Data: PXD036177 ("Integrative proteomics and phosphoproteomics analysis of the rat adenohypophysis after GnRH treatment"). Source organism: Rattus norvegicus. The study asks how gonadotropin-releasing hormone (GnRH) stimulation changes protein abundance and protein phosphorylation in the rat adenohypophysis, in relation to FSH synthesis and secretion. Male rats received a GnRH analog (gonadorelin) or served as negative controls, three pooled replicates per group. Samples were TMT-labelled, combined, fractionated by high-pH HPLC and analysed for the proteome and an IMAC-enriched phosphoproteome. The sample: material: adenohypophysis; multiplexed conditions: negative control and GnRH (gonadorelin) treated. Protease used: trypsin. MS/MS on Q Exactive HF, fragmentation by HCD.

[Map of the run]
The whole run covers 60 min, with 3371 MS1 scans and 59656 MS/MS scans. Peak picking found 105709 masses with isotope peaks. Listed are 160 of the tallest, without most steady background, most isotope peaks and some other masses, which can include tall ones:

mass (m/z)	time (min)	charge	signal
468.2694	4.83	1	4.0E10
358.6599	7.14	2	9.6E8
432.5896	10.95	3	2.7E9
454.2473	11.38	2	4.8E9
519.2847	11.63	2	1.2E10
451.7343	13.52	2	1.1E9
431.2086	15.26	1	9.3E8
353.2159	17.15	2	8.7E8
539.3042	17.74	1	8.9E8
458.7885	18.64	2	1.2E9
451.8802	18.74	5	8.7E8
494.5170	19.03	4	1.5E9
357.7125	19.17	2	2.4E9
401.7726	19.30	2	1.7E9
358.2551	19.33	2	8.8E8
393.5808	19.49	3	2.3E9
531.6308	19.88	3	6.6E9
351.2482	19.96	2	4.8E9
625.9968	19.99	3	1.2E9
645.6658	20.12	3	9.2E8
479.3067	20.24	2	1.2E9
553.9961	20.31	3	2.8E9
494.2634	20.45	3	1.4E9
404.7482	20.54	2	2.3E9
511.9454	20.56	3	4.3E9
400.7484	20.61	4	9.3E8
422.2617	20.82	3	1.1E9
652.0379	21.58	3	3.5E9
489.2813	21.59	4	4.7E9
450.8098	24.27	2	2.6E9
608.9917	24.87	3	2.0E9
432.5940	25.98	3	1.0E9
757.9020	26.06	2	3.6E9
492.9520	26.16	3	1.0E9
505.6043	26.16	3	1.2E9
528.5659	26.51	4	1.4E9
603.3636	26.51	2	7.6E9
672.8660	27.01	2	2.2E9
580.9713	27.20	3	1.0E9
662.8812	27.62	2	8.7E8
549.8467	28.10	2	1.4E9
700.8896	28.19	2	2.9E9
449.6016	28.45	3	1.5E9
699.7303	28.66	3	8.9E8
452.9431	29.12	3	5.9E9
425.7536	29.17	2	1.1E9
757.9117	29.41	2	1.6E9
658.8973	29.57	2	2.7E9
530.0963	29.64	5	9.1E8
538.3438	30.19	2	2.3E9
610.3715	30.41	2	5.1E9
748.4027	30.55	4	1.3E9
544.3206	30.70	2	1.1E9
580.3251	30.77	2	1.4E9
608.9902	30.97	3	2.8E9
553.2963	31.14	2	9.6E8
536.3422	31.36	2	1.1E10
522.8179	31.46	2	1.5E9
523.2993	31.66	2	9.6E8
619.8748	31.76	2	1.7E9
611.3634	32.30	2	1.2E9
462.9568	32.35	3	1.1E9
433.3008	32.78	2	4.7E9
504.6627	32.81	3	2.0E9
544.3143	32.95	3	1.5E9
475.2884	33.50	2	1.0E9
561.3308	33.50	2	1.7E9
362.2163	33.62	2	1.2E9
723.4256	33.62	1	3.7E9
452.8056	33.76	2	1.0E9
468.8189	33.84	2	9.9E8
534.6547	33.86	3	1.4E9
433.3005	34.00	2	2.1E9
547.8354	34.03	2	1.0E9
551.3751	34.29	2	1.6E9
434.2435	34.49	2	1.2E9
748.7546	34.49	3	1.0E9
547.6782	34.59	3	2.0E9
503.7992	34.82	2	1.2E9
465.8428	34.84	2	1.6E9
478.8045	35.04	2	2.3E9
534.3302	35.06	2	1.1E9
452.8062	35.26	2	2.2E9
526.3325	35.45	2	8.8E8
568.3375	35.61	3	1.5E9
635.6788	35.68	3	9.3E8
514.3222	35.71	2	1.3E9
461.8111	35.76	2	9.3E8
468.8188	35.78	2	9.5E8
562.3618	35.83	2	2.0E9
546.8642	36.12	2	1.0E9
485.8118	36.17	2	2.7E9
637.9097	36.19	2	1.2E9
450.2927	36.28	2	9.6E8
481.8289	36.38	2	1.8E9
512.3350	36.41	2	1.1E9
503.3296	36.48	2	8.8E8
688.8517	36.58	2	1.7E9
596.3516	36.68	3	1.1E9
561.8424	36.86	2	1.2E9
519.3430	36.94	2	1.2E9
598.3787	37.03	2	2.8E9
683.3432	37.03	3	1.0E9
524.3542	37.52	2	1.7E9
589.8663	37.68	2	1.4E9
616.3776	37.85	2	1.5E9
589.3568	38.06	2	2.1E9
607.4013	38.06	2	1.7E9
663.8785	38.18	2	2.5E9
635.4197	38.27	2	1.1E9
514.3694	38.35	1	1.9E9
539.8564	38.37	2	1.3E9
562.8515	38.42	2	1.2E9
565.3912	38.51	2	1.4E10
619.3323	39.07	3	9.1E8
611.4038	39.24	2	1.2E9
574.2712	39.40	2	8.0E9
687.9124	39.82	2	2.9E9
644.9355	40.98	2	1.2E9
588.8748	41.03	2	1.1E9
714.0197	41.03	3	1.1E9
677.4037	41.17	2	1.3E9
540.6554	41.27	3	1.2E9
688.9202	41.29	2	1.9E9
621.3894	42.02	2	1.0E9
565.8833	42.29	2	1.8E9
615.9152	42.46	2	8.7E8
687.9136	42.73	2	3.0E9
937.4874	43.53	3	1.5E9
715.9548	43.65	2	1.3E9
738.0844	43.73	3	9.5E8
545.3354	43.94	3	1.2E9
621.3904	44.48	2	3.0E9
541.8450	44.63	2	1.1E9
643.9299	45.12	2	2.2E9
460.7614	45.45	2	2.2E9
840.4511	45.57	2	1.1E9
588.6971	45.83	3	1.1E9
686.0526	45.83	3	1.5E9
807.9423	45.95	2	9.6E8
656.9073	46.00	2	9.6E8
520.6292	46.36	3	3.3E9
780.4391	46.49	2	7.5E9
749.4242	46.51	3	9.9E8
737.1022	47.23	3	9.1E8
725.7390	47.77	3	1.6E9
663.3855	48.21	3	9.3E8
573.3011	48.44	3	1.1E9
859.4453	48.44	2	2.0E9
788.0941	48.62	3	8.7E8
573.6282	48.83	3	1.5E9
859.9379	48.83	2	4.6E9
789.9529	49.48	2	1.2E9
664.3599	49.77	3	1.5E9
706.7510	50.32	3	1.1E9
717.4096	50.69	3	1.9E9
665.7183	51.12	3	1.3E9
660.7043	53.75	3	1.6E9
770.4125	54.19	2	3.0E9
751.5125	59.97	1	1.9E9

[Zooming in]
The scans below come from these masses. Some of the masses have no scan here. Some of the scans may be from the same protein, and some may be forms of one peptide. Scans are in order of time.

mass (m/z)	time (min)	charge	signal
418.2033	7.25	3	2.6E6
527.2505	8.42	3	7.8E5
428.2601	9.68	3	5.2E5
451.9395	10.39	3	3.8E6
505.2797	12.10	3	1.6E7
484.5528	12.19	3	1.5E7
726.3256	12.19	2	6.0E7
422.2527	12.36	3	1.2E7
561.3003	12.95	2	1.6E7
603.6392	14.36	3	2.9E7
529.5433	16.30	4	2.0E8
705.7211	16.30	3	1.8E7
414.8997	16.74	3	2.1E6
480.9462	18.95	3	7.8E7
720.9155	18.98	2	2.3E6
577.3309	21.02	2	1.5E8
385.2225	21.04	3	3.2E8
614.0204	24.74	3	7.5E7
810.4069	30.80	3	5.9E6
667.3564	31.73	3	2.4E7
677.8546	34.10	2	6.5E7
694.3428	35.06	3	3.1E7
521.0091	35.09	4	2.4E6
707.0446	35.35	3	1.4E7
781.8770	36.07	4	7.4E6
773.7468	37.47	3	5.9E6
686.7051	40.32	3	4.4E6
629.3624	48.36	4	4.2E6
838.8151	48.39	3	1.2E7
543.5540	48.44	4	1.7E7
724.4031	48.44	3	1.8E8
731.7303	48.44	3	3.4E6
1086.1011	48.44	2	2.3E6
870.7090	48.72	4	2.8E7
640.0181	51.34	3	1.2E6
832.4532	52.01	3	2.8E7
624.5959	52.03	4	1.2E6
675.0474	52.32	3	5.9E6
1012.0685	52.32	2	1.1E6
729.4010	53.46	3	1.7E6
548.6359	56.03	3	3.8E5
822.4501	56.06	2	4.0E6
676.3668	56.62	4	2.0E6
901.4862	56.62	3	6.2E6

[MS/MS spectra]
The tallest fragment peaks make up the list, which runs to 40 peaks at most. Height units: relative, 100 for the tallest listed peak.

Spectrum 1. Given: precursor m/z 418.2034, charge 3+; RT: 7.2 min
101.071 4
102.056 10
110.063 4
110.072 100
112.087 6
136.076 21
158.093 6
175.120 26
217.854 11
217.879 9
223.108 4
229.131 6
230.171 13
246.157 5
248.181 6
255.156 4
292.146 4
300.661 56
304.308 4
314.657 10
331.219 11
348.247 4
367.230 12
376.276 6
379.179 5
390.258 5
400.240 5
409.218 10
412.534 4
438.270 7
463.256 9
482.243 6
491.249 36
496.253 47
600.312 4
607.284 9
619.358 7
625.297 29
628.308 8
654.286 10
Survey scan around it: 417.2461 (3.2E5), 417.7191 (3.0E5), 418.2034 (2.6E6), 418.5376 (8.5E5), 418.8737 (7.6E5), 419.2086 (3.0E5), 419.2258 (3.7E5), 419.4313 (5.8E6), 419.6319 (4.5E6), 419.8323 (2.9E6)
Candidate: [+229.1629]-TC[+57.0215]HESYAR
Confidence: confident
Could also be: none
Annotated peaks: immonium H at 110.072, y(4) at 496.253, b(2) at 491.249, y(5) at 625.297, y(1) at 175.120, immonium Y at 136.076, intact tag at 230.171, b(1) at 331.219, y(3) at 409.218, b(3)++ at 314.657, immonium E at 102.056, y(5)-H2O at 607.284, a(2) at 463.256, b(3) at 628.308, y(2)-NH3 at 229.131, y(1)-NH3 at 158.093, immonium R-NH3 at 112.087, b(4)++ at 379.179, y(2) at 246.157, a(3) at 600.312

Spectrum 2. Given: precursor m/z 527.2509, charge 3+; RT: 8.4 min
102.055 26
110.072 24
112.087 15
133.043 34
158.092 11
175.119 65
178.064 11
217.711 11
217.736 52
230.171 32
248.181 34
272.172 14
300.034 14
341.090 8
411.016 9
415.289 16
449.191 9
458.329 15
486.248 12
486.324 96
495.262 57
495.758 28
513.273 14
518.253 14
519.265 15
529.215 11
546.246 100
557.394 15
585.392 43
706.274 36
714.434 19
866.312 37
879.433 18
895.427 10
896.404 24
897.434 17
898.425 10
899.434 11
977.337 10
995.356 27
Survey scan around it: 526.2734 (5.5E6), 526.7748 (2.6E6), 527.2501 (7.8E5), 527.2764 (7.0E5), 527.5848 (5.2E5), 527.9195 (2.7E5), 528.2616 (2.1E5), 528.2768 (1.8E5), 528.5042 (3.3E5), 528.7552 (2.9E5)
Candidate: K[+229.1629]GAVEC[+57.0215]C[+57.0215]PNC[+57.0215]R
Confidence: probable
Could also be: [+229.1629]-KGAVEC[+57.0215]C[+57.0215]PNC[+57.0215]R, unlikely
Annotated peaks under the best match: y(4) at 546.246, b(3) at 486.324, y(1) at 175.119, b(4) at 585.392, y(6) at 866.312, y(5) at 706.274, immonium C(cam) at 133.043, intact tag at 230.171, y(7) at 995.356, immonium E at 102.055, b(5) at 714.434, b(2) at 415.289, immonium R-NH3 at 112.087, a(3) at 458.329, a(4) at 557.394, y(1)-NH3 at 158.092, y(4)-NH3 at 529.215, y(7)-H2O at 977.337, y(3) at 449.191

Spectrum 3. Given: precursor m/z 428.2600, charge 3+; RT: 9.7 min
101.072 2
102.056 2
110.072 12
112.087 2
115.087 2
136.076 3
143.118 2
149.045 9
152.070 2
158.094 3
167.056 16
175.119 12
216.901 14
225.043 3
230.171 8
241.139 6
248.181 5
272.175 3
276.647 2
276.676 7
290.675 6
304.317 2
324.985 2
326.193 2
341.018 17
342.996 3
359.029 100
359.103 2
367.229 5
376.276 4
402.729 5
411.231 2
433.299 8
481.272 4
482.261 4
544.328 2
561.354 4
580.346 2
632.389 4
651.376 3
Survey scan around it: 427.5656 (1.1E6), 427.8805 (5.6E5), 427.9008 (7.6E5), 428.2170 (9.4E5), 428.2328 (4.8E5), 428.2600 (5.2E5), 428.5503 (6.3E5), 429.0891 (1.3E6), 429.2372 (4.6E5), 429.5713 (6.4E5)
Candidate: [+229.1629]-HNVAAQGK[+229.1629]
Confidence: confident
Could also be: none
Annotated peaks: immonium H at 110.072, intact tag at 230.171, y(2) at 433.299, b(3)++ at 290.675, b(2)++ at 241.139, b(1) at 367.229, y(3) at 561.354, y(1) at 376.276, y(4) at 632.389, b(2) at 481.272, b(4) at 651.376, b(4)++ at 326.193, b(3) at 580.346, immonium Q at 101.072, y(3)-NH3 at 544.328

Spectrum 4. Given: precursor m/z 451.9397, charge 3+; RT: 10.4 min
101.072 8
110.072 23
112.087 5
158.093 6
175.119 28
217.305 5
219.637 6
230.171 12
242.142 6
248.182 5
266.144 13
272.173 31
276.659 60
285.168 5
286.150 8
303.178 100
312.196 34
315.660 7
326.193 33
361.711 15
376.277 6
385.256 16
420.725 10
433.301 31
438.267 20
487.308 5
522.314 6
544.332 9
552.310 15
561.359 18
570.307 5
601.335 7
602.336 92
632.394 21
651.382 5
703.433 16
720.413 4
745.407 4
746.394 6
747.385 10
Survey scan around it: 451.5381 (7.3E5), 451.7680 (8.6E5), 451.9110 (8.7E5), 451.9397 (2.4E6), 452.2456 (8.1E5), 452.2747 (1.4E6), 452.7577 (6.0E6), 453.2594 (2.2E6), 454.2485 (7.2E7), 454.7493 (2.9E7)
Compared with scan 3, the neutral mass is about 71.04 Da heavier. Shared peaks include scan 3's y(1), y(2), y(3) and y(4). Moved by the same mass, divided by the ion's charge: that scan's b(1) to 438.267 (b(2) here), b(2) to 552.310 (b(3) here), b(2)++ to 276.659 (b(3)++ here), b(3) to 651.382 (b(4) here), b(3)++ to 326.193 (b(4)++ here).
Candidate: [+229.1629]-AHNVAAQGK[+229.1629]
Confidence: confident
Could also be: none
Annotated peaks: b(3)++ at 276.659, b(4)++ at 326.193, y(2) at 433.301, immonium H at 110.072, y(4) at 632.394, b(2) at 438.267, y(3) at 561.359, y(5) at 703.433, b(5)++ at 361.711, b(3) at 552.310, intact tag at 230.171, y(3)-NH3 at 544.332, immonium Q at 101.072, y(1) at 376.277, b(2)++ at 219.637, b(4) at 651.382

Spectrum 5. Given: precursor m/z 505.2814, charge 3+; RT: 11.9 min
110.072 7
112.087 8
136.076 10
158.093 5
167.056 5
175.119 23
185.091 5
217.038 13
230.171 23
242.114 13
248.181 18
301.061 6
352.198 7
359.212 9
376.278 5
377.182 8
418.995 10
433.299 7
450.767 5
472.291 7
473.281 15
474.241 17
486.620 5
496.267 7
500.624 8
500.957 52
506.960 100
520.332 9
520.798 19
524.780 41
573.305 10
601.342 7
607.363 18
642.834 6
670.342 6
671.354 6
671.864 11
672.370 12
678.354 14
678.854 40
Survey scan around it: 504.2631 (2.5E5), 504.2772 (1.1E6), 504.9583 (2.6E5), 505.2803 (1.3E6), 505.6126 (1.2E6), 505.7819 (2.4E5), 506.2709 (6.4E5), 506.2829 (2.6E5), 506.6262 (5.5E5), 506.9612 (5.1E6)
Candidate: [+229.1629]-EDC[+57.0215]K[+229.1629]GPPPR
Confidence: confident
Could also be: none
Annotated peaks: b(5)++ at 524.780, intact tag at 230.171, y(1) at 175.119, y(7)++ at 520.798, b(2) at 474.241, int C[+57.0215]K[+229.1629]GP at 672.370, b(6)++ at 573.305, b(1) at 359.212, immonium R-NH3 at 112.087, b(4)++ at 496.267, y(3)-NH3 at 352.198, y(1)-NH3 at 158.093

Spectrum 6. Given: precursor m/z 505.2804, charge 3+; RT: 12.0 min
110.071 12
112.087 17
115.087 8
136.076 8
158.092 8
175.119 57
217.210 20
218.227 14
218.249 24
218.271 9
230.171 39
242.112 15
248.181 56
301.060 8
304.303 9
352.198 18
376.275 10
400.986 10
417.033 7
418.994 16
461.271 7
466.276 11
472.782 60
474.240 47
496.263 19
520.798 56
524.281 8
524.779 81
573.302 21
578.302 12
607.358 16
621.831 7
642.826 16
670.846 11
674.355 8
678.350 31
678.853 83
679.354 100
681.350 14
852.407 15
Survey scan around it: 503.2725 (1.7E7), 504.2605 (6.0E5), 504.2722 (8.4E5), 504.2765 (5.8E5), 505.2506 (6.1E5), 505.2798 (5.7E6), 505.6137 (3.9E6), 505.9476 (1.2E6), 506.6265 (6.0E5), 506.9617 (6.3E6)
The same precursor as scan 5 and at about the same time. Recurring here: scan 5's b(2), b(4)++, b(5)++, b(6)++, y(1) and y(7)++.
Candidate: [+229.1629]-EDC[+57.0215]K[+229.1629]GPPPR
Confidence: confident
Could also be: none
Annotated peaks: b(5)++ at 524.779, y(1) at 175.119, y(7)++ at 520.798, b(2) at 474.240, intact tag at 230.171, b(6)++ at 573.302, b(4)++ at 496.263, y(3)-NH3 at 352.198, immonium R-NH3 at 112.087, y(4) at 466.276, y(1)-NH3 at 158.092, b(7)++ at 621.831

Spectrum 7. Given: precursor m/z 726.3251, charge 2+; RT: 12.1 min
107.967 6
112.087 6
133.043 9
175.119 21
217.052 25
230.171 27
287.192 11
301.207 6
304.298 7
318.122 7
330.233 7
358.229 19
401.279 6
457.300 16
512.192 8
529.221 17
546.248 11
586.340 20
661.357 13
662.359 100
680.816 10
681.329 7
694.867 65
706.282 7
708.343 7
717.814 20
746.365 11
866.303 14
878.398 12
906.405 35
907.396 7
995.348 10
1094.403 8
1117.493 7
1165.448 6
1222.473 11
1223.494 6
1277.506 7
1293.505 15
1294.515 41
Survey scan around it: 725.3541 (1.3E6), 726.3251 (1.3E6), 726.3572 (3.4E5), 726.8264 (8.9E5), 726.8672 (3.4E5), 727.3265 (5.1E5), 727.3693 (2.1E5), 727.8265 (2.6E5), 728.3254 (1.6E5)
Relative to scan 2, this peptide measures about 128.10 Da lighter. The peaks in common include that scan's y(1), y(4), y(5), y(6) and y(7). Shifted by that mass: that scan's b(2) to 287.192 (b(1) here), b(3) to 358.229 (b(2) here), b(4) to 457.300 (b(3) here), b(5) to 586.340 (b(4) here).
Candidate: [+229.1629]-GAVEC[+57.0215]C[+57.0215]PNC[+57.0215]R
Confidence: confident
Could also be: none
Annotated peaks: b(6) at 906.405, intact tag at 230.171, y(1) at 175.119, b(4) at 586.340, precursor-NH3++ at 717.814, b(2) at 358.229, y(4)-NH3 at 529.221, b(3) at 457.300, y(6) at 866.303, y(4) at 546.248, b(5) at 746.365, b(1) at 287.192, y(7) at 995.348, immonium C(cam) at 133.043, y(8) at 1094.403, a(2) at 330.233, y(2)-NH3 at 318.122, b(8) at 1117.493, y(5) at 706.282, b(9) at 1277.506, immonium R-NH3 at 112.087, y(9) at 1165.448

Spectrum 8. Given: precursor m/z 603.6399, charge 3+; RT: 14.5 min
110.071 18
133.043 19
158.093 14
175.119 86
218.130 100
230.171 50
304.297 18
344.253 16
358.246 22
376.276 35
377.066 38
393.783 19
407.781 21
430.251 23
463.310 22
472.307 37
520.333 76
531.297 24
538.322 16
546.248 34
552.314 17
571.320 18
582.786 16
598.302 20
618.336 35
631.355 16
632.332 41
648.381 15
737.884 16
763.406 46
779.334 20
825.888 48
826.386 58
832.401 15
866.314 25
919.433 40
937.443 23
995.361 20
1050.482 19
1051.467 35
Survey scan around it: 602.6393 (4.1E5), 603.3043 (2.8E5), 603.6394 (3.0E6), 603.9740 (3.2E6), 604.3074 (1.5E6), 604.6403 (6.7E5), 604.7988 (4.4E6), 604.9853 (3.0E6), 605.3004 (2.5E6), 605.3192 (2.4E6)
Against scan 2, this peptide measures about 229.17 Da heavier. The peaks in common include that scan's y(1), y(4), y(6) and y(7).
Candidate: [+229.1629]-K[+229.1629]GAVEC[+57.0215]C[+57.0215]PNC[+57.0215]R
Confidence: confident
Could also be: none
Annotated peaks: y(1) at 175.119, intact tag at 230.171, b(7)++ at 632.332, b(5)++ at 472.307, y(4) at 546.248, y(6) at 866.314, b(3)++ at 358.246, b(4)++ at 407.781, y(7) at 995.361, immonium C(cam) at 133.043, b(6)++ at 552.314, b(9)++ at 737.884, y(1)-NH3 at 158.093

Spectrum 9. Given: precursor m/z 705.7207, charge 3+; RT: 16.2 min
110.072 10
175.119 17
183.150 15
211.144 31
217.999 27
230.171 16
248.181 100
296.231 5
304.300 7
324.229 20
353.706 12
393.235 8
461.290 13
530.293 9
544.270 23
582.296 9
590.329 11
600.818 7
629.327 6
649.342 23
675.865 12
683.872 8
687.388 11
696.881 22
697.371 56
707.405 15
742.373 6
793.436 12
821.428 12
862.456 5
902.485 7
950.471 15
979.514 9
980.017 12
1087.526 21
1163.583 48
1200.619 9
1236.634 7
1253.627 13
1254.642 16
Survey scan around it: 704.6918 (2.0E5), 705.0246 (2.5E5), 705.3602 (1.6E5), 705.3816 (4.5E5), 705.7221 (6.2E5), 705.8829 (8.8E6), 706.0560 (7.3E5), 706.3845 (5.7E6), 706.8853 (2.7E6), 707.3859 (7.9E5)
Candidate: [+229.1629]-YHPDK[+229.1629]NPNEGEK[+229.1629]
Confidence: probable
Could also be: none
Annotated peaks: intact tag at 230.171, y(10)++ at 793.436, y(8)++ at 687.388, immonium H at 110.072, b(2) at 530.293, b(1) at 393.235, y(6) at 902.485, b(4) at 742.373

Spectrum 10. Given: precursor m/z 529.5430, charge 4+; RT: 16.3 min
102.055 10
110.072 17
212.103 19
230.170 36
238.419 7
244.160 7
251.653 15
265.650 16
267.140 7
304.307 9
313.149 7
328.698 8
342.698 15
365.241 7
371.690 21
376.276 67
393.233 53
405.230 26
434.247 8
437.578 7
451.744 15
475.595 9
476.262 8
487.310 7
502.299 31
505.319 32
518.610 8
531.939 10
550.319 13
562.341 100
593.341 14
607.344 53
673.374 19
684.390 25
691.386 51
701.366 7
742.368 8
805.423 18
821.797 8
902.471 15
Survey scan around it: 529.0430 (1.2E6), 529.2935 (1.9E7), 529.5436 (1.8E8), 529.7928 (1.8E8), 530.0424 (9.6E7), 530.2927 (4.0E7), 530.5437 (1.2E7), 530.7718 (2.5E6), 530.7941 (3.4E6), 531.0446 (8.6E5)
The same neutral mass as scan 9, in a different charge state and at about the same time. Recurring here: scan 9's b(1), b(4) and y(6).
Candidate: [+229.1629]-YHPDK[+229.1629]NPNEGEK[+229.1629]
Confidence: confident
Could also be: none
Annotated peaks: y(3) at 562.341, y(1) at 376.276, b(6)++ at 607.344, b(1) at 393.233, y(4) at 691.386, intact tag at 230.170, y(2) at 505.319, a(2) at 502.299, b(6)+++ at 405.230, int PDK[+229.1629]N at 684.390, b(4)++ at 371.690, y(4)-H2O at 673.374, int NP at 212.103, y(5) at 805.423, immonium H at 110.072, b(2)++ at 265.650, y(6) at 902.471, y(6)++ at 451.744, b(5)++ at 550.319, immonium E at 102.055, b(8)+++ at 475.595, b(4) at 742.368, b(9)+++ at 518.610, a(1) at 365.241, y(2)-H2O++ at 244.160, y(2)-H2O at 487.310, b(7)+++ at 437.578

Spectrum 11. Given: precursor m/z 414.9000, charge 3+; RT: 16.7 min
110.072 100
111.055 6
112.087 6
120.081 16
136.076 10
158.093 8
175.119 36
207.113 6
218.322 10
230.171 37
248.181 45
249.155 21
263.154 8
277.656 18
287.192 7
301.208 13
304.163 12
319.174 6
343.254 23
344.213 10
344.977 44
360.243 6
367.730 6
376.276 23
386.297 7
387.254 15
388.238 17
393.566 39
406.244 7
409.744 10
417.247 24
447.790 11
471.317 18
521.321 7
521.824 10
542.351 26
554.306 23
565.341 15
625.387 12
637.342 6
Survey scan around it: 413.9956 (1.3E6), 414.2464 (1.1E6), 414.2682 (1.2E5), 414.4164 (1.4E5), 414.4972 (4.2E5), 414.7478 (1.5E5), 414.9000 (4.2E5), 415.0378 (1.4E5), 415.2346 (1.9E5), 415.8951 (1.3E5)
Candidate: [+229.1629]-LQAM[+15.9949]HLER
Confidence: confident
Could also be: none
Annotated peaks: immonium H at 110.072, precursor-CH4SO+++ at 393.566, intact tag at 230.171, y(1) at 175.119, b(3) at 542.351, y(3) at 417.247, y(4) at 554.306, b(1) at 343.254, b(2) at 471.317, y(4)++ at 277.656, b(4)-CH4SO at 625.387, y(2) at 304.163, y(1)-NH3 at 158.093, y(5)-CH4SO at 637.342, immonium R-NH3 at 112.087

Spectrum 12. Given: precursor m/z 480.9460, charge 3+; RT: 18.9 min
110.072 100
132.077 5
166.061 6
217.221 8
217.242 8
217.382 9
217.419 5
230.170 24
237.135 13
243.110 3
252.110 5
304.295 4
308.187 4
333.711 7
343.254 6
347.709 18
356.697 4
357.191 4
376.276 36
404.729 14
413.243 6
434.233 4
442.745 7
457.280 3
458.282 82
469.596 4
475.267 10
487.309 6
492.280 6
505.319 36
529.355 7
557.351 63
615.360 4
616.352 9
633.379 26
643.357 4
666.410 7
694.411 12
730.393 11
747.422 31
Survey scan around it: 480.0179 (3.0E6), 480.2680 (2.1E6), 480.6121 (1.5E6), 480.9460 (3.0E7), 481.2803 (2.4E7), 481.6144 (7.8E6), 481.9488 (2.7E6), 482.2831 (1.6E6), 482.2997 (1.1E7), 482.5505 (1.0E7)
Candidate: [+229.1629]-LDVHNQEK[+229.1629]
Confidence: confident
Could also be: none
Annotated peaks: immonium H at 110.072, b(2) at 458.282, b(3) at 557.351, y(1) at 376.276, y(2) at 505.319, y(4) at 747.422, y(3) at 633.379, intact tag at 230.170, b(4)++ at 347.709, b(5)++ at 404.729, int VH at 237.135, b(4) at 694.411, y(4)-NH3 at 730.393, precursor-NH3+++ at 475.267, y(3)-NH3 at 616.352, y(5)++ at 442.745, a(3) at 529.355, y(6)++ at 492.280, y(2)-H2O at 487.309, b(1) at 343.254, int HN at 252.110, y(5)-NH3++ at 434.233, y(3)-H2O++ at 308.187, int NQ at 243.110

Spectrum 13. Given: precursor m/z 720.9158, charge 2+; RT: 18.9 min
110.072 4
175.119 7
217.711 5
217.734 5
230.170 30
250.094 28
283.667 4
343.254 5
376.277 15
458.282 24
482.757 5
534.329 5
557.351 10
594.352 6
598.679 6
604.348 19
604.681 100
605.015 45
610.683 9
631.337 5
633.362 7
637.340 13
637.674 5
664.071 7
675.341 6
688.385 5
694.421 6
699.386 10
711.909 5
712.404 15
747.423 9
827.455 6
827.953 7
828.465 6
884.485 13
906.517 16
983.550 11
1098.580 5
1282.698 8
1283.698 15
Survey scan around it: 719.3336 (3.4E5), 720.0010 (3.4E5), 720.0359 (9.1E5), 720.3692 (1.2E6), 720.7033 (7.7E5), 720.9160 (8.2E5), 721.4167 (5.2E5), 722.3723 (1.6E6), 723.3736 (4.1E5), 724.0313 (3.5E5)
Same neutral mass as scan 12, in a different charge state and at about the same time. The peaks in common include that scan's b(1), b(2), b(3), y(1) and y(4).
Candidate: [+229.1629]-LDVHNQEK[+229.1629]
Confidence: confident
Could also be: none
Annotated peaks: intact tag at 230.170, b(2) at 458.282, y(1) at 376.277, precursor-NH3++ at 712.404, y(5) at 884.485, y(6) at 983.550, b(3) at 557.351, y(4) at 747.423, y(7) at 1098.580, b(1) at 343.254, precursor-H2O++ at 711.909, immonium H at 110.072

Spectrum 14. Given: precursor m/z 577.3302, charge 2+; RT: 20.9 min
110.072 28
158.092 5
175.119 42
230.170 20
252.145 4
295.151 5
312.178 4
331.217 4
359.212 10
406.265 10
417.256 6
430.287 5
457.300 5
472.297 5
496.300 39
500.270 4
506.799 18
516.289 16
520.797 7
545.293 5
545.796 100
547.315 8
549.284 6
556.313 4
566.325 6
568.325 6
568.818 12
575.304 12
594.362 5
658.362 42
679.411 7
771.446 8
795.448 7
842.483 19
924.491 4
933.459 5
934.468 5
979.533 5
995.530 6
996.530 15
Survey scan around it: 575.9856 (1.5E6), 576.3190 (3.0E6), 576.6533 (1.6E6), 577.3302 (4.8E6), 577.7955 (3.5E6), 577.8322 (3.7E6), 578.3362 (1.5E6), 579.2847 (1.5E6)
Candidate: [+229.1629]-ELADIAHR
Confidence: confident
Could also be: none
Annotated peaks: y(1) at 175.119, b(4) at 658.362, y(4) at 496.300, immonium H at 110.072, intact tag at 230.170, b(6) at 842.483, precursor-NH3++ at 568.818, b(1) at 359.212, b(5) at 771.446, y(7) at 795.448, precursor-H2O++ at 568.325, b(7) at 979.533, y(1)-NH3 at 158.092, b(2) at 472.297, y(2)-NH3 at 295.151, a(1) at 331.217, y(2) at 312.178

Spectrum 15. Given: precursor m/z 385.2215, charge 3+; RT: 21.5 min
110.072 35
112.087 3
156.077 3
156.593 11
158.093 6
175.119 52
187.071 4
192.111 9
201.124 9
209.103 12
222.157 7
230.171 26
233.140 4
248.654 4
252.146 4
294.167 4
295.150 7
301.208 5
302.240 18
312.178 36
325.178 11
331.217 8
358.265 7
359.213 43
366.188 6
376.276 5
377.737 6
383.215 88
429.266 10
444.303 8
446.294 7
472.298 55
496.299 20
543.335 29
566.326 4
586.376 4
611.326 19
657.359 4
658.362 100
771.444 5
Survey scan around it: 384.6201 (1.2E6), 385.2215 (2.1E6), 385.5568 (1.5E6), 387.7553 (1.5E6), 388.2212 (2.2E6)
Same neutral mass as scan 14, at another charge. The peaks in common include scan 14's b(1), b(2), b(4), b(5), y(1), y(2) and y(4).
Candidate: [+229.1629]-ELADIAHR
Confidence: confident
Could also be: none
Annotated peaks: b(4) at 658.362, y(3) at 383.215, b(2) at 472.298, y(1) at 175.119, b(1) at 359.213, y(2) at 312.178, immonium H at 110.072, b(3) at 543.335, intact tag at 230.171, y(4) at 496.299, y(5) at 611.326, int AH at 209.103, y(2)++ at 156.593, y(3)++ at 192.111, a(2) at 444.303, a(1) at 331.217, y(2)-NH3 at 295.150, y(1)-NH3 at 158.093, y(3)-NH3 at 366.188, b(5) at 771.444, y(4)++ at 248.654, y(2)-H2O at 294.167, int AD at 187.071, immonium R-NH3 at 112.087

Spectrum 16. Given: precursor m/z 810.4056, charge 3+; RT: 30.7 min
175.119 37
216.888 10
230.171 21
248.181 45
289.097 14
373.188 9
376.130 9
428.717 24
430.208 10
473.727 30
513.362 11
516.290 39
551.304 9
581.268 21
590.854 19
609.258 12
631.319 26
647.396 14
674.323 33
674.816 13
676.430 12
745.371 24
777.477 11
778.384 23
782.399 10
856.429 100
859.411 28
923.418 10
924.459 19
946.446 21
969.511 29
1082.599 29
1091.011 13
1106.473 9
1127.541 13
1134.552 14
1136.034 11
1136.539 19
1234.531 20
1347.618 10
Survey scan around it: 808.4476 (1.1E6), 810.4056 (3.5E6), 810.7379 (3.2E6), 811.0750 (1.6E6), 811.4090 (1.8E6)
Candidate: [+229.1629]-NTNDANSC[+57.0215]QIIIPQN[+0.9840]QVNR
Confidence: likely
Could also be: [+229.1629]-NTNDANSC[+57.0215]QIIIPQNQVN[+0.9840]R, unlikely
Annotated peaks under the best match: y(7) at 856.429, y(4) at 516.290, y(1) at 175.119, y(9) at 1082.599, y(8) at 969.511, b(6) at 859.411, y(5) at 631.319, b(5) at 745.371, y(7)++ at 428.717, intact tag at 230.171, b(7) at 946.446, b(9) at 1234.531, int C[+57.0215]Q at 289.097, b(10) at 1347.618, int SC[+57.0215]Q at 376.130, b(8) at 1106.473

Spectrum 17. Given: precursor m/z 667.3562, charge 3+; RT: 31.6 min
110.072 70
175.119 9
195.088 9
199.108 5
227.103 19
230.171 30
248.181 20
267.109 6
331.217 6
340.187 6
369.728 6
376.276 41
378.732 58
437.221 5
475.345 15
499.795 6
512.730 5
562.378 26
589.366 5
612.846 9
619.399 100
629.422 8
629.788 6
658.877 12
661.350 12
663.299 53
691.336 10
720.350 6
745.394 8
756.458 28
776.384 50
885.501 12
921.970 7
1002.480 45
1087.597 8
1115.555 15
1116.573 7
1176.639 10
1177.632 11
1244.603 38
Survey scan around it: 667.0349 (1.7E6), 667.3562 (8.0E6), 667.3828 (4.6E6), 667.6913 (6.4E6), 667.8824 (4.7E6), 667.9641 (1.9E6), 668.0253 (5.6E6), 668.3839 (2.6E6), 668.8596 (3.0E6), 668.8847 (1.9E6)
Candidate: [+229.1629]-TC[+57.0215]GDLPELEHGSVK[+229.1629]
Confidence: confident
Could also be: none
Annotated peaks: y(4) at 619.399, immonium H at 110.072, y(5)++ at 378.732, b(4) at 663.299, b(5) at 776.384, b(7) at 1002.480, y(1) at 376.276, b(9) at 1244.603, intact tag at 230.171, y(5) at 756.458, y(3) at 562.378, int PE at 227.103, b(8) at 1115.555, y(2) at 475.345, y(6) at 885.501, precursor-H2O+++ at 661.350, b(10)++ at 691.336, int HG at 195.088, y(9)++ at 612.846, y(5)-H2O++ at 369.728, int EH at 267.109, y(7)++ at 499.795, b(1) at 331.217, int LPE at 340.187, int PE-CO at 199.108

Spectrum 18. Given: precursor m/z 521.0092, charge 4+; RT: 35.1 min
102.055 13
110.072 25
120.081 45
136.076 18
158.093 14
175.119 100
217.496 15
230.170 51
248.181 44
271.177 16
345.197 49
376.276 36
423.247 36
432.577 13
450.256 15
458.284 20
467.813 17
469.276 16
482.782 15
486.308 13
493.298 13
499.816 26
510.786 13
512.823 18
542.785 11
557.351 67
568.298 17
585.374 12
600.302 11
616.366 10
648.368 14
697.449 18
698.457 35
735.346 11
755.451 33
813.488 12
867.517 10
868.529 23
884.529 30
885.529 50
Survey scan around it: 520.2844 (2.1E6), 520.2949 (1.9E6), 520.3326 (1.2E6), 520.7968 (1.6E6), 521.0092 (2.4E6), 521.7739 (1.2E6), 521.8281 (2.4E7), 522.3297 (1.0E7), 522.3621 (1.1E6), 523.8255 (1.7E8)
Candidate: [+229.1629]-MTGSEFDFEEM[+15.9949]K[+229.1629]R
Confidence: probable
Could also be: none
Annotated peaks: y(1) at 175.119, intact tag at 230.170, immonium F at 120.081, y(7)-CH4SO++ at 568.298, y(1)-NH3 at 158.093, immonium E at 102.055, y(6)-CH4SO++ at 510.786, y(6)++ at 542.785, y(7)++ at 600.302, b(5) at 735.346

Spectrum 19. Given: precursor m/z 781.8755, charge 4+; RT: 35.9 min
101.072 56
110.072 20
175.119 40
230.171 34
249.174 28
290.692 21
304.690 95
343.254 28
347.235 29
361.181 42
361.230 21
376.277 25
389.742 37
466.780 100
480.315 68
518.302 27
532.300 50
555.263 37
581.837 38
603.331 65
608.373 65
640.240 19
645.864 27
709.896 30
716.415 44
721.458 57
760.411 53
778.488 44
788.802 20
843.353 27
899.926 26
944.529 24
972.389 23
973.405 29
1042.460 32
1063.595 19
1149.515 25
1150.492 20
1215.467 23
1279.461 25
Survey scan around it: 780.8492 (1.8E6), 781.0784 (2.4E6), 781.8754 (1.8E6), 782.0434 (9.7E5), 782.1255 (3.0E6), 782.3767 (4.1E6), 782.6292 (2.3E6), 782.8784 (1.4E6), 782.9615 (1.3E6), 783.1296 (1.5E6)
Candidate: [+229.1629]-IHQIGPGMVQQIQSVC[+57.0215]M[+15.9949]EC[+57.0215]QGHGER
Confidence: confident
Could also be: none
Annotated peaks: b(7)++ at 466.780, b(3)++ at 304.690, b(2) at 480.315, b(3) at 608.373, b(4) at 721.458, immonium Q at 101.072, b(8)++ at 532.300, b(5) at 778.488, y(3) at 361.181, y(1) at 175.119, b(9)++ at 581.837, b(5)++ at 389.742, y(5) at 555.263, intact tag at 230.171, b(11)++ at 709.896, y(16)-NH3++ at 973.405, b(1) at 343.254, b(10)++ at 645.864, y(7) at 843.353, y(10) at 1279.461, y(10)-CH4SO at 1215.467, y(8) at 972.389, b(4)++ at 361.230, y(13)-NH3++ at 788.802, immonium H at 110.072, b(8) at 1063.595, y(10)++ at 640.240

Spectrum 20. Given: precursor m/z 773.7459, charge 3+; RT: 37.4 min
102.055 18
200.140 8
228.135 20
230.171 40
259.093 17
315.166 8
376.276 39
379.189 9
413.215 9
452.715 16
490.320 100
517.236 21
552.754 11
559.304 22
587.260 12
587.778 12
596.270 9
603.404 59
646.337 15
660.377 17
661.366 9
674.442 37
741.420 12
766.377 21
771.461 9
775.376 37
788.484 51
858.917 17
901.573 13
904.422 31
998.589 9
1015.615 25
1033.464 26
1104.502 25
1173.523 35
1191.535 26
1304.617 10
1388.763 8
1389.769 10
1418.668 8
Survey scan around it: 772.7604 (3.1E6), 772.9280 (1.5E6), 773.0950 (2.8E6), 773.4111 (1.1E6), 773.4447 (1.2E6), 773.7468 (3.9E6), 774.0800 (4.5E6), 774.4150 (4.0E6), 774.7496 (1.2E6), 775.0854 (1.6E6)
Candidate: [+229.1629]-SGGQSEEEASINLNAINK[+229.1629]
Confidence: confident
Could also be: none
Annotated peaks: y(2) at 490.320, y(3) at 603.404, y(5) at 788.484, intact tag at 230.171, y(1) at 376.276, b(6) at 775.376, y(4) at 674.442, b(10)-H2O at 1173.523, b(7) at 904.422, b(8) at 1033.464, b(10) at 1191.535, y(7) at 1015.615, b(9) at 1104.502, b(4) at 559.304, int IN at 228.135, immonium E at 102.055, int EE at 259.093, b(5) at 646.337, y(6) at 901.573, b(11) at 1304.617, int NLNA at 413.215, y(7)-NH3 at 998.589, y(5)-NH3 at 771.461, int IN-CO at 200.140, b(12) at 1418.668, int SIN at 315.166

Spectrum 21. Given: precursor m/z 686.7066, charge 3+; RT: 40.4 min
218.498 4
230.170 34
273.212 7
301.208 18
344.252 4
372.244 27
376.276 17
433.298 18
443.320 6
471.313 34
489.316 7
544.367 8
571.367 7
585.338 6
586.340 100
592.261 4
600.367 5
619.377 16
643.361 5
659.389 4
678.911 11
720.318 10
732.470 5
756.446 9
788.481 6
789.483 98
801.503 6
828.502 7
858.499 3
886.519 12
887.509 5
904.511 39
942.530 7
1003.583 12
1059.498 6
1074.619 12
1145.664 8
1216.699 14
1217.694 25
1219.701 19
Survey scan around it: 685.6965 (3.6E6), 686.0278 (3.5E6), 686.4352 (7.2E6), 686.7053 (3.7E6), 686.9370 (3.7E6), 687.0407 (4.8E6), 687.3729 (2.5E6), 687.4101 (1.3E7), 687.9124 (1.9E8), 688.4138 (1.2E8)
Candidate: [+229.1629]-SC[+57.0215]DQPLEIPNGEIK[+229.1629]
Confidence: probable
Could also be: none
Annotated peaks: intact tag at 230.170, y(1) at 376.276, y(6) at 886.519, b(4) at 720.318, b(7) at 1059.498, b(3) at 592.261

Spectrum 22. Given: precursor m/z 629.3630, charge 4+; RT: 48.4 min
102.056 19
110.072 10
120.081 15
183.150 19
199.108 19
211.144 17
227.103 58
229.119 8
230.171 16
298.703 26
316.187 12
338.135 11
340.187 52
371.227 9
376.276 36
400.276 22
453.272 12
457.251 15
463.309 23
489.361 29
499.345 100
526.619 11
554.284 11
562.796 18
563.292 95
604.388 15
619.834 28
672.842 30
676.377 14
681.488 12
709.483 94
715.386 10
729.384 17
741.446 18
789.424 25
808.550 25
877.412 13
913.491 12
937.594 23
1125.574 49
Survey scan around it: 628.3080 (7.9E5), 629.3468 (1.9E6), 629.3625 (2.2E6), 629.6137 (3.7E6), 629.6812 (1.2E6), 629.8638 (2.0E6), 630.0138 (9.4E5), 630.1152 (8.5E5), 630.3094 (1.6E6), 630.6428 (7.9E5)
Candidate: [+229.1629]-GIVPIVEPEILPDGDHDLK[+229.1629]
Confidence: confident
Could also be: none
Annotated peaks: b(3) at 499.345, y(8)++ at 563.292, b(5) at 709.483, int EP at 227.103, int PEI at 340.187, y(8) at 1125.574, y(1) at 376.276, y(2) at 489.361, y(9)++ at 619.834, y(12)++ at 789.424, b(6) at 808.550, b(7) at 937.594, b(2) at 400.276, immonium E at 102.056, int EP-CO at 199.108, int PI-CO at 183.150, y(4) at 741.446, int PI at 211.144, intact tag at 230.171, y(3) at 604.388, y(6)++ at 457.251, y(10)++ at 676.377, a(5) at 681.488, y(6) at 913.491, int PEIL at 453.272, y(12)+++ at 526.619, y(8)-H2O++ at 554.284, immonium H at 110.072, y(4)++ at 371.227, int VE at 229.119

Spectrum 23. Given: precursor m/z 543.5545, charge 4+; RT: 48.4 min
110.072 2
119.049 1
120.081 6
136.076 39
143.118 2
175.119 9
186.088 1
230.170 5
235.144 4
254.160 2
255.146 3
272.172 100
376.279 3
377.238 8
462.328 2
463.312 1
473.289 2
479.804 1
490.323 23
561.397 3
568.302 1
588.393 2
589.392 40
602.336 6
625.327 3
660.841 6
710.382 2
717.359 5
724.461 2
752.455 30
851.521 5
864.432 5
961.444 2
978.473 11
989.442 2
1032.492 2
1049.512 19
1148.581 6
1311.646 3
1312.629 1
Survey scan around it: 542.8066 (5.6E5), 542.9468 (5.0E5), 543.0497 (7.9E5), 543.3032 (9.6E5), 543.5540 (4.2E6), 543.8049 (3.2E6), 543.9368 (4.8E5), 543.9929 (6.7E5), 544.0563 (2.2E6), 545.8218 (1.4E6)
Candidate: [+229.1629]-FLVYVANFDEK[+229.1629]DPR
Confidence: confident
Could also be: none
Annotated peaks: y(2) at 272.172, b(3) at 589.392, immonium Y at 136.076, b(4) at 752.455, b(2) at 490.323, y(1) at 175.119, b(1) at 377.238, immonium F at 120.081, y(9)++ at 660.841, int DEK[+229.1629] at 602.336, int DEK[+229.1629]D at 717.359, intact tag at 230.170, b(5) at 851.521, y(8)++ at 625.327, y(2)-NH3 at 255.146, a(3) at 561.397, y(10)++ at 710.382, a(4) at 724.461, int K[+229.1629]D at 473.289, y(2)-H2O at 254.160, a(2) at 462.328, y(7)++ at 568.302, int AN at 186.088

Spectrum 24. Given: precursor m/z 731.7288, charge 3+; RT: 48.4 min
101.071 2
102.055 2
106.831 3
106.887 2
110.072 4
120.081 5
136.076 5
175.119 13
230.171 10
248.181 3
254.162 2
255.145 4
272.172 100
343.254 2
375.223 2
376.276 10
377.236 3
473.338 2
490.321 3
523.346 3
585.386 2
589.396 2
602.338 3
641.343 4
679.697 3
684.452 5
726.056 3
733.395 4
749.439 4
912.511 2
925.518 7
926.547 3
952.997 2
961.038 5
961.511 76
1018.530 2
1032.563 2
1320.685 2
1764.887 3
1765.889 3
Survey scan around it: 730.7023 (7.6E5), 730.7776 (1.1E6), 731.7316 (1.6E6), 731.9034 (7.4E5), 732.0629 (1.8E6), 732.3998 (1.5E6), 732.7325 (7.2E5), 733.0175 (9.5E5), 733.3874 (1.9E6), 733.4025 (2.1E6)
Candidate: [+229.1629]-FLVYVANFDEK[+229.1629]DPR and a sodium ion in place of a proton (+21.982 Da), position not fixed by the fragments
Confidence: possible
Could also be: none
Annotated peaks: y(2) at 272.172, b(12)++ at 961.511, y(1) at 175.119, intact tag at 230.171, immonium F at 120.081, immonium Y at 136.076, y(2)-NH3 at 255.145, precursor-NH3+++ at 726.056, int EK[+229.1629]D at 602.338, b(1) at 377.236, b(2) at 490.321, b(9) at 1320.685, y(2)-H2O at 254.162, b(12)-NH3++ at 952.997, immonium E at 102.055, b(3) at 589.396

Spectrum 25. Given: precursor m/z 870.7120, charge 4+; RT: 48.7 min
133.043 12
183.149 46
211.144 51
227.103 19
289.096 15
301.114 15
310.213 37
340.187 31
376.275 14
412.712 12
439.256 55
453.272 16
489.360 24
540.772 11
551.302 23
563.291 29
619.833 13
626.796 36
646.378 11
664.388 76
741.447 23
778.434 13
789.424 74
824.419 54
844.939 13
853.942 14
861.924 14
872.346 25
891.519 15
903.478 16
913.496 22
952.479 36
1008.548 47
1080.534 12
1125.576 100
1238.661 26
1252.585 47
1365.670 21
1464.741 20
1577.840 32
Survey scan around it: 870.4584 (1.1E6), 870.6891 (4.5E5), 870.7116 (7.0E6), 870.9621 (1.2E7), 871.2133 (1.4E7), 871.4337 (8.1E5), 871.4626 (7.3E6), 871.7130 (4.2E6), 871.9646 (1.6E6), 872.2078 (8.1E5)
Against scan 22, this peptide measures about 965.40 Da heavier. The peaks in common include scan 22's y(1), y(2), y(4), y(6), y(8), y(8)++, y(9)++ and y(12)++. Shifted by that mass, divided by the ion's charge: that scan's b(2) to 1365.670 (b(10) here), b(3) to 1464.741 (b(11) here), y(4)++ to 853.942 (y(13)++ here).
Candidate: [+229.1629]-YASIC[+57.0215]QQN[+0.9840]GIVPIVEPEILPDGDHDLK[+229.1629]
Confidence: probable
Could also be: none
Annotated peaks: y(8) at 1125.576, b(4) at 664.388, y(12)++ at 789.424, int PIVE at 439.256, b(5) at 824.419, int PI at 211.144, y(16)++ at 1008.548, b(9) at 1252.585, int PI-CO at 183.149, int IVP at 310.213, b(6) at 952.479, y(12) at 1577.840, int PEI at 340.187, y(8)++ at 563.291, y(9) at 1238.661, y(2) at 489.360, b(3) at 551.302, y(4) at 741.447, y(6) at 913.496, b(10) at 1365.670, b(11) at 1464.741, int EP at 227.103, int PEIL at 453.272, y(14)++ at 903.478, int QN[+0.9840]G at 301.114, int C[+57.0215]Q at 289.096, y(1) at 376.275, y(13)++ at 853.942, y(13)-H2O++ at 844.939, y(9)++ at 619.833, b(7) at 1080.534, immonium C(cam) at 133.043, b(4)-H2O at 646.378

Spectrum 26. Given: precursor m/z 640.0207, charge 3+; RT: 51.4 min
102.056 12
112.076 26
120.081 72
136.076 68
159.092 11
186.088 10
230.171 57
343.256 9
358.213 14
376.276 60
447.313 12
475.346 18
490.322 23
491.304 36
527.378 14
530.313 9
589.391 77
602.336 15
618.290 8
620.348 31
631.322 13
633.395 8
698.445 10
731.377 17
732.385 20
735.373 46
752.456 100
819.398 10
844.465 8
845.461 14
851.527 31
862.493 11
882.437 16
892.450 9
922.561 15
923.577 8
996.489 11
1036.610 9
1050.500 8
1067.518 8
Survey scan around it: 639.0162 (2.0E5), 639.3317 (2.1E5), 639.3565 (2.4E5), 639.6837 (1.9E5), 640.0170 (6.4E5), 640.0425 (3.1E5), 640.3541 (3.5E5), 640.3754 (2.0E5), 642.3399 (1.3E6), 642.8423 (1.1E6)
Relative to scan 23, the neutral mass is about 253.15 Da lighter. The peaks in common include scan 23's b(2), b(3), b(4) and b(5).
Candidate: [+229.1629]-FLVYVANFDEK[+229.1629]D
Confidence: confident
Could also be: none
Annotated peaks: b(4) at 752.456, b(3) at 589.391, immonium F at 120.081, immonium Y at 136.076, intact tag at 230.171, y(4) at 735.373, y(2) at 491.304, b(5) at 851.527, y(3) at 620.348, b(2) at 490.322, y(5) at 882.437, y(3)-H2O at 602.336, b(6) at 922.561, immonium E at 102.056, y(6) at 996.489, int AN at 186.088, b(7) at 1036.610, y(7) at 1067.518, y(7)-NH3 at 1050.500

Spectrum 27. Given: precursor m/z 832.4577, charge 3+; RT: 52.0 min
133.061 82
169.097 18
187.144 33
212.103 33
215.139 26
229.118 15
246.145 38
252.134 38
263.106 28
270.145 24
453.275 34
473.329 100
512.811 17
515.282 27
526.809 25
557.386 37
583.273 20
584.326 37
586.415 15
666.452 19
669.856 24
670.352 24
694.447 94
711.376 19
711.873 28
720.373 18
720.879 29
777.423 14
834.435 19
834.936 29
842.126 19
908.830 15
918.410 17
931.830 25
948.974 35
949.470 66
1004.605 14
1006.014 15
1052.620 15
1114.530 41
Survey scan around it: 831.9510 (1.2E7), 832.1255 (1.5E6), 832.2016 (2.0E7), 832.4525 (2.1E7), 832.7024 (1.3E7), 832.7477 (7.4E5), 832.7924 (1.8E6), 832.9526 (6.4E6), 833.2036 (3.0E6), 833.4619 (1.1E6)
Candidate: [+229.1629]-DMEDPTPVPNIEEVLLPK[+229.1629] isolated at M+1
Confidence: possible
Could also be: none
Annotated peaks: y(2) at 473.329, b(8) at 1114.530, b(6) at 918.410, y(3) at 586.415

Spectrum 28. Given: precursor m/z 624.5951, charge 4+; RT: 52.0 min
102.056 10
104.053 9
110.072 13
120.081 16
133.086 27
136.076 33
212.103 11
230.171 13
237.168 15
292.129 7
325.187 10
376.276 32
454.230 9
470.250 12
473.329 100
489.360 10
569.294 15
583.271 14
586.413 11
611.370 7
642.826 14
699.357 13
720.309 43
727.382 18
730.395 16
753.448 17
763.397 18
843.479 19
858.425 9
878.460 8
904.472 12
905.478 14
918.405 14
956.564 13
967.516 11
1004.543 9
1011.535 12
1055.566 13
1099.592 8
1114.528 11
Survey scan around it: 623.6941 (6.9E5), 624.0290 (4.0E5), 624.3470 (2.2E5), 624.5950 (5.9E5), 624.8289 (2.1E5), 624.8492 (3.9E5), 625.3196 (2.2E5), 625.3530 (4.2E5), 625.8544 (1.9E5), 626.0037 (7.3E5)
Candidate: [+229.1629]-DMEDPTPVPNIEEVLLPK[+229.1629] isolated at M+1
Confidence: probable
Could also be: none
Annotated peaks: y(2) at 473.329, b(4) at 720.309, y(1) at 376.276, y(2)++ at 237.168, b(6) at 918.405, int PNIEE at 583.271, intact tag at 230.171, b(8) at 1114.528, y(3) at 586.413, int PNI at 325.187, immonium E at 102.056, int PNIE at 454.230, immonium M at 104.053

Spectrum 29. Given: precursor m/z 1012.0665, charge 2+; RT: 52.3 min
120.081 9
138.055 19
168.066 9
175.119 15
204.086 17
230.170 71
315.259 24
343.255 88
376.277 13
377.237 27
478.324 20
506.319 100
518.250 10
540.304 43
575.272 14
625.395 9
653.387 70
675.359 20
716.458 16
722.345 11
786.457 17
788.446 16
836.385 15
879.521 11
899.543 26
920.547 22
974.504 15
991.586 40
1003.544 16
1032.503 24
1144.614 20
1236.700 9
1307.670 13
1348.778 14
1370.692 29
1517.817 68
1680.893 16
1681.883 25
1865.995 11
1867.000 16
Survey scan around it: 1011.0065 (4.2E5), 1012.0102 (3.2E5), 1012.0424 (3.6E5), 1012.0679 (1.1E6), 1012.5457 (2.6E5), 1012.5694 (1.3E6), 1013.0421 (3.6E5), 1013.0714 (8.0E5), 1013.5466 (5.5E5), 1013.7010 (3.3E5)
Candidate: [+229.1629]-LYPLYGLGELPQGFAR
Confidence: confident
Could also be: none
Annotated peaks: b(2) at 506.319, b(1) at 343.255, intact tag at 230.170, y(14) at 1517.817, y(15) M+1 at 1681.883, a(1) at 315.259, y(6) at 675.359, y(11) at 1144.614, a(2) at 478.324, y(7) at 788.446, precursor-NH3++ at 1003.544, y(15) at 1680.893, b(4) at 716.458, y(1) at 175.119, y(9) at 974.504, b(10) at 1348.778, y(12) at 1307.670, b(5) at 879.521, immonium F at 120.081

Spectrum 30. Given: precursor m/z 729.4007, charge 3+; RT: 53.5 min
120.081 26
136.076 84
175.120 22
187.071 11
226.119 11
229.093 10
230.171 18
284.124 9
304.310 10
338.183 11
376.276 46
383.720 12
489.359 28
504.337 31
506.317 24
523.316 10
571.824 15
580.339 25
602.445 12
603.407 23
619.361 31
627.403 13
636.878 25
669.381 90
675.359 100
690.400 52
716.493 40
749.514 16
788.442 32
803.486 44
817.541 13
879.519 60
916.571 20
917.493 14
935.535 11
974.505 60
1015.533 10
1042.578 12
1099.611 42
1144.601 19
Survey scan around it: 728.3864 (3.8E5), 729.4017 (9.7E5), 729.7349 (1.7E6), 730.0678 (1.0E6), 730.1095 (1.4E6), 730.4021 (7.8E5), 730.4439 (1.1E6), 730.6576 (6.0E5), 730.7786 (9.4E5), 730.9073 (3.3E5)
Compared with scan 29, this peptide measures about 163.06 Da heavier. The peaks in common include that scan's y(1), y(6), y(7), y(9) and y(11). Moved by the same mass: that scan's b(1) to 506.317 (b(2) here), b(2) to 669.381 (b(3) here), b(4) to 879.519 (b(5) here), b(5) to 1042.578 (b(6) here).
Candidate: [+229.1629]-YLYPLYGLGELPQGFAR
Confidence: confident
Could also be: none
Annotated peaks: y(6) at 675.359, b(3) at 669.381, immonium Y at 136.076, b(5) at 879.519, y(9) at 974.505, b(7) at 1099.611, y(7) at 788.442, immonium F at 120.081, b(2) at 506.317, y(1) at 175.120, y(11) at 1144.601, intact tag at 230.171, y(8) at 917.493, b(6) at 1042.578, int PQ at 226.119, y(6)++ at 338.183, int GE at 187.071

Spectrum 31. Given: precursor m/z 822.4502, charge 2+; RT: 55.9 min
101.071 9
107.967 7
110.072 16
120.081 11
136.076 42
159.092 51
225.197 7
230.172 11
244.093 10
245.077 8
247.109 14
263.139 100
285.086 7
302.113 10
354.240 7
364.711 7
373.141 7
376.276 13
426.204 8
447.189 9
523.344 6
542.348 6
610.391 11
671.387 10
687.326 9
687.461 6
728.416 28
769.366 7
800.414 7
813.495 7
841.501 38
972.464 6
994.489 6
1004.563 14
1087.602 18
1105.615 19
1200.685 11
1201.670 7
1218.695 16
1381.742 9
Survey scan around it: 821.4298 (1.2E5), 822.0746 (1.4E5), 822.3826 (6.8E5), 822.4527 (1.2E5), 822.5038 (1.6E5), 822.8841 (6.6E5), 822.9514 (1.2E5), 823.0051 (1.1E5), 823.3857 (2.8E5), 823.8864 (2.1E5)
Candidate: [+229.1629]-LAQEGIYTLYPF
Confidence: confident
Could also be: none
Annotated peaks: y(2) at 263.139, immonium Y at 136.076, b(6) at 841.501, b(5) at 728.416, b(8) at 1105.615, b(8)-H2O at 1087.602, b(9) at 1218.695, b(7) at 1004.563, b(9)-H2O at 1200.685, immonium F at 120.081, intact tag at 230.172, b(4) at 671.387, immonium Q at 101.071, b(10) at 1381.742, y(3) at 426.204, b(9)-NH3 at 1201.670, b(3) at 542.348

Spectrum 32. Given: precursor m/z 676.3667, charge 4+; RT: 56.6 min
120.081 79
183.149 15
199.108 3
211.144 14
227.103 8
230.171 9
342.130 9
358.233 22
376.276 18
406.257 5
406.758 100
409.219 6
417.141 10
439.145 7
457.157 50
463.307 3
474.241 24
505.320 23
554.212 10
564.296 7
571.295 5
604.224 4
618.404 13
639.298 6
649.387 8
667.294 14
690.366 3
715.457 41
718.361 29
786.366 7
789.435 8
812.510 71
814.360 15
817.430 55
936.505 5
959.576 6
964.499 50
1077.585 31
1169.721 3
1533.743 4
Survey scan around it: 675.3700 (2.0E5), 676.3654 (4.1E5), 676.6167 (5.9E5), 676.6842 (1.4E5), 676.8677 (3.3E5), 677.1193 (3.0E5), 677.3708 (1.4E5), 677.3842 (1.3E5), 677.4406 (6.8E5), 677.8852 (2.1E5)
Candidate: [+229.1629]-EDPFVFIPEDDPLFPPIEK[+229.1629]
Confidence: confident
Could also be: none
Annotated peaks: y(5)++ at 406.758, immonium F at 120.081, y(5) at 812.510, b(5) at 817.430, b(6) at 964.499, int PEDD at 457.157, y(4) at 715.457, b(7) at 1077.585, b(4) at 718.361, b(2) at 474.241, y(2) at 505.320, y(4)++ at 358.233, y(1) at 376.276, int IP-CO at 183.149, int IP at 211.144, int PEDDPL at 667.294, y(3) at 618.404, int PEDDP at 554.212, intact tag at 230.171, int PED at 342.130, a(5) at 789.435, int PE at 227.103, y(6) at 959.576, b(3) at 571.295, a(6) at 936.505, b(11) at 1533.743, int PE-CO at 199.108, y(8) at 1169.721, a(4) at 690.366

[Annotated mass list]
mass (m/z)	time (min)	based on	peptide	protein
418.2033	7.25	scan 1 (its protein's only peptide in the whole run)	[+229.1629]-TC[+57.0215]HESYAR	Man1c1 (rests on one peptide)
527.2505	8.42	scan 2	K[+229.1629]GAVEC[+57.0215]C[+57.0215]PNC[+57.0215]R (site uncertain)	Dnaja1
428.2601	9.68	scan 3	[+229.1629]-HNVAAQGK[+229.1629]	Gdi2 (or a close relative)
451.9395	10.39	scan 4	[+229.1629]-AHNVAAQGK[+229.1629]	Gdi2 (or a close relative)
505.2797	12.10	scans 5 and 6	[+229.1629]-EDC[+57.0215]K[+229.1629]GPPPR	Cfh
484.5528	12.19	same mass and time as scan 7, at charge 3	[+229.1629]-GAVEC[+57.0215]C[+57.0215]PNC[+57.0215]R	Dnaja1
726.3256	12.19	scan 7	[+229.1629]-GAVEC[+57.0215]C[+57.0215]PNC[+57.0215]R	Dnaja1
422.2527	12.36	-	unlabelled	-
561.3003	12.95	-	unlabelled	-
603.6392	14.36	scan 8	[+229.1629]-K[+229.1629]GAVEC[+57.0215]C[+57.0215]PNC[+57.0215]R	Dnaja1
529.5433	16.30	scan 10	[+229.1629]-YHPDK[+229.1629]NPNEGEK[+229.1629]	Dnaja1
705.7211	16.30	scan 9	[+229.1629]-YHPDK[+229.1629]NPNEGEK[+229.1629]	Dnaja1
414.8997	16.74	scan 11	[+229.1629]-LQAM[+15.9949]HLER	Nsun2
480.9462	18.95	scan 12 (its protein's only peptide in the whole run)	[+229.1629]-LDVHNQEK[+229.1629]	Fdps (rests on one peptide)
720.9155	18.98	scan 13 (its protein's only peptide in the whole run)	[+229.1629]-LDVHNQEK[+229.1629]	Fdps (rests on one peptide)
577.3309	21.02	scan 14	[+229.1629]-ELADIAHR	Aldoa
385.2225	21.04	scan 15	[+229.1629]-ELADIAHR	Aldoa
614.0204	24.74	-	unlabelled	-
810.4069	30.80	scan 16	[+229.1629]-NTNDANSC[+57.0215]QIIIPQN[+0.9840]QVNR (site uncertain)	Gdi2 (or a close relative)
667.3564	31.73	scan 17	[+229.1629]-TC[+57.0215]GDLPELEHGSVK[+229.1629]	Cfh
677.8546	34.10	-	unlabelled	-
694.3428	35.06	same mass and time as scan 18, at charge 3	[+229.1629]-MTGSEFDFEEM[+15.9949]K[+229.1629]R	Gdi2
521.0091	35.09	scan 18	[+229.1629]-MTGSEFDFEEM[+15.9949]K[+229.1629]R	Gdi2
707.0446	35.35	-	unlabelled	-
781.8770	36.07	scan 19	[+229.1629]-IHQIGPGMVQQIQSVC[+57.0215]M[+15.9949]EC[+57.0215]QGHGER	Dnaja1
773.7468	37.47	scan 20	[+229.1629]-SGGQSEEEASINLNAINK[+229.1629]	Aldoa
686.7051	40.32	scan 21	[+229.1629]-SC[+57.0215]DQPLEIPNGEIK[+229.1629]	Cfh
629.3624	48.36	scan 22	[+229.1629]-GIVPIVEPEILPDGDHDLK[+229.1629]	Aldoa (or a close relative)
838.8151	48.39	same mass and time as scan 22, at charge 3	[+229.1629]-GIVPIVEPEILPDGDHDLK[+229.1629]	Aldoa (or a close relative)
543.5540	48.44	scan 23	[+229.1629]-FLVYVANFDEK[+229.1629]DPR	Gdi2
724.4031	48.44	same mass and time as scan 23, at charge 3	[+229.1629]-FLVYVANFDEK[+229.1629]DPR	Gdi2
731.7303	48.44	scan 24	[+229.1629]-FLVYVANFDEK[+229.1629]DPR with a sodium ion in place of a proton (+21.982 Da) (unlocalised) (only a guess)	Gdi2, if the peptide is right
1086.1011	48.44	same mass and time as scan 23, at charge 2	[+229.1629]-FLVYVANFDEK[+229.1629]DPR	Gdi2
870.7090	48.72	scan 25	[+229.1629]-YASIC[+57.0215]QQN[+0.9840]GIVPIVEPEILPDGDHDLK[+229.1629]	Aldoa (or a close relative)
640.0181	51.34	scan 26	[+229.1629]-FLVYVANFDEK[+229.1629]D	Gdi2
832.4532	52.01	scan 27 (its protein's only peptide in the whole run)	[+229.1629]-DMEDPTPVPNIEEVLLPK[+229.1629] isolated at M+1 (uncertain)	Smarcc1, if the peptide is right (rests on one peptide)
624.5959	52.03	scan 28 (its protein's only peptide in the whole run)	[+229.1629]-DMEDPTPVPNIEEVLLPK[+229.1629] isolated at M+1	Smarcc1 (rests on one peptide)
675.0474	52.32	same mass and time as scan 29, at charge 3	[+229.1629]-LYPLYGLGELPQGFAR	Gdi2 (or a close relative)
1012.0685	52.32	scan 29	[+229.1629]-LYPLYGLGELPQGFAR	Gdi2 (or a close relative)
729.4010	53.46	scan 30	[+229.1629]-YLYPLYGLGELPQGFAR	Gdi2 (or a close relative)
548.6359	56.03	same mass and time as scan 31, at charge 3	[+229.1629]-LAQEGIYTLYPF	Nsun2
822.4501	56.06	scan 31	[+229.1629]-LAQEGIYTLYPF	Nsun2
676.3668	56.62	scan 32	[+229.1629]-EDPFVFIPEDDPLFPPIEK[+229.1629]	Nsun2
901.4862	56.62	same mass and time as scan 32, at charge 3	[+229.1629]-EDPFVFIPEDDPLFPPIEK[+229.1629]	Nsun2

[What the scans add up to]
- Scans 2, 7, 8, 9, 10 and 19: 4 peptides of DnaJ homolog subfamily A member 1 (Dnaja1, P63036). These scans cover residues 33-44, 144-154 and 162-186 of its 397 residues.
- Scans 3, 4, 16, 18, 23, 26, 29 and 30: 8 peptides of Rab GDP dissociation inhibitor beta (Gdi2, P50399). These scans cover residues 143-156, 224-240, 310-328, 340-348 and 424-436 of its 445 residues. 5 of the peptides could also come from a close relative. Scan 24 may belong here too.
- Scans 5, 6, 17 and 21: 3 peptides of Complement factor H (Cfh, Q91YB6). These scans cover residues 19-27, 628-641 and 689-702 of its 1236 residues.
- Scans 11, 31 and 32: 3 peptides of tRNA (cytosine(34)-C(5))-methyltransferase (Nsun2, D4A3S8). These scans cover residues 426-433, 541-559 and 627-638 of its 782 residues.
- Scans 14, 15, 20, 22 and 25: 4 peptides of Fructose-bisphosphate aldolase A (Aldoa, P05065). These scans cover residues 15-22, 174-200 and 272-289 of its 364 residues. 2 of the peptides could also come from a close relative.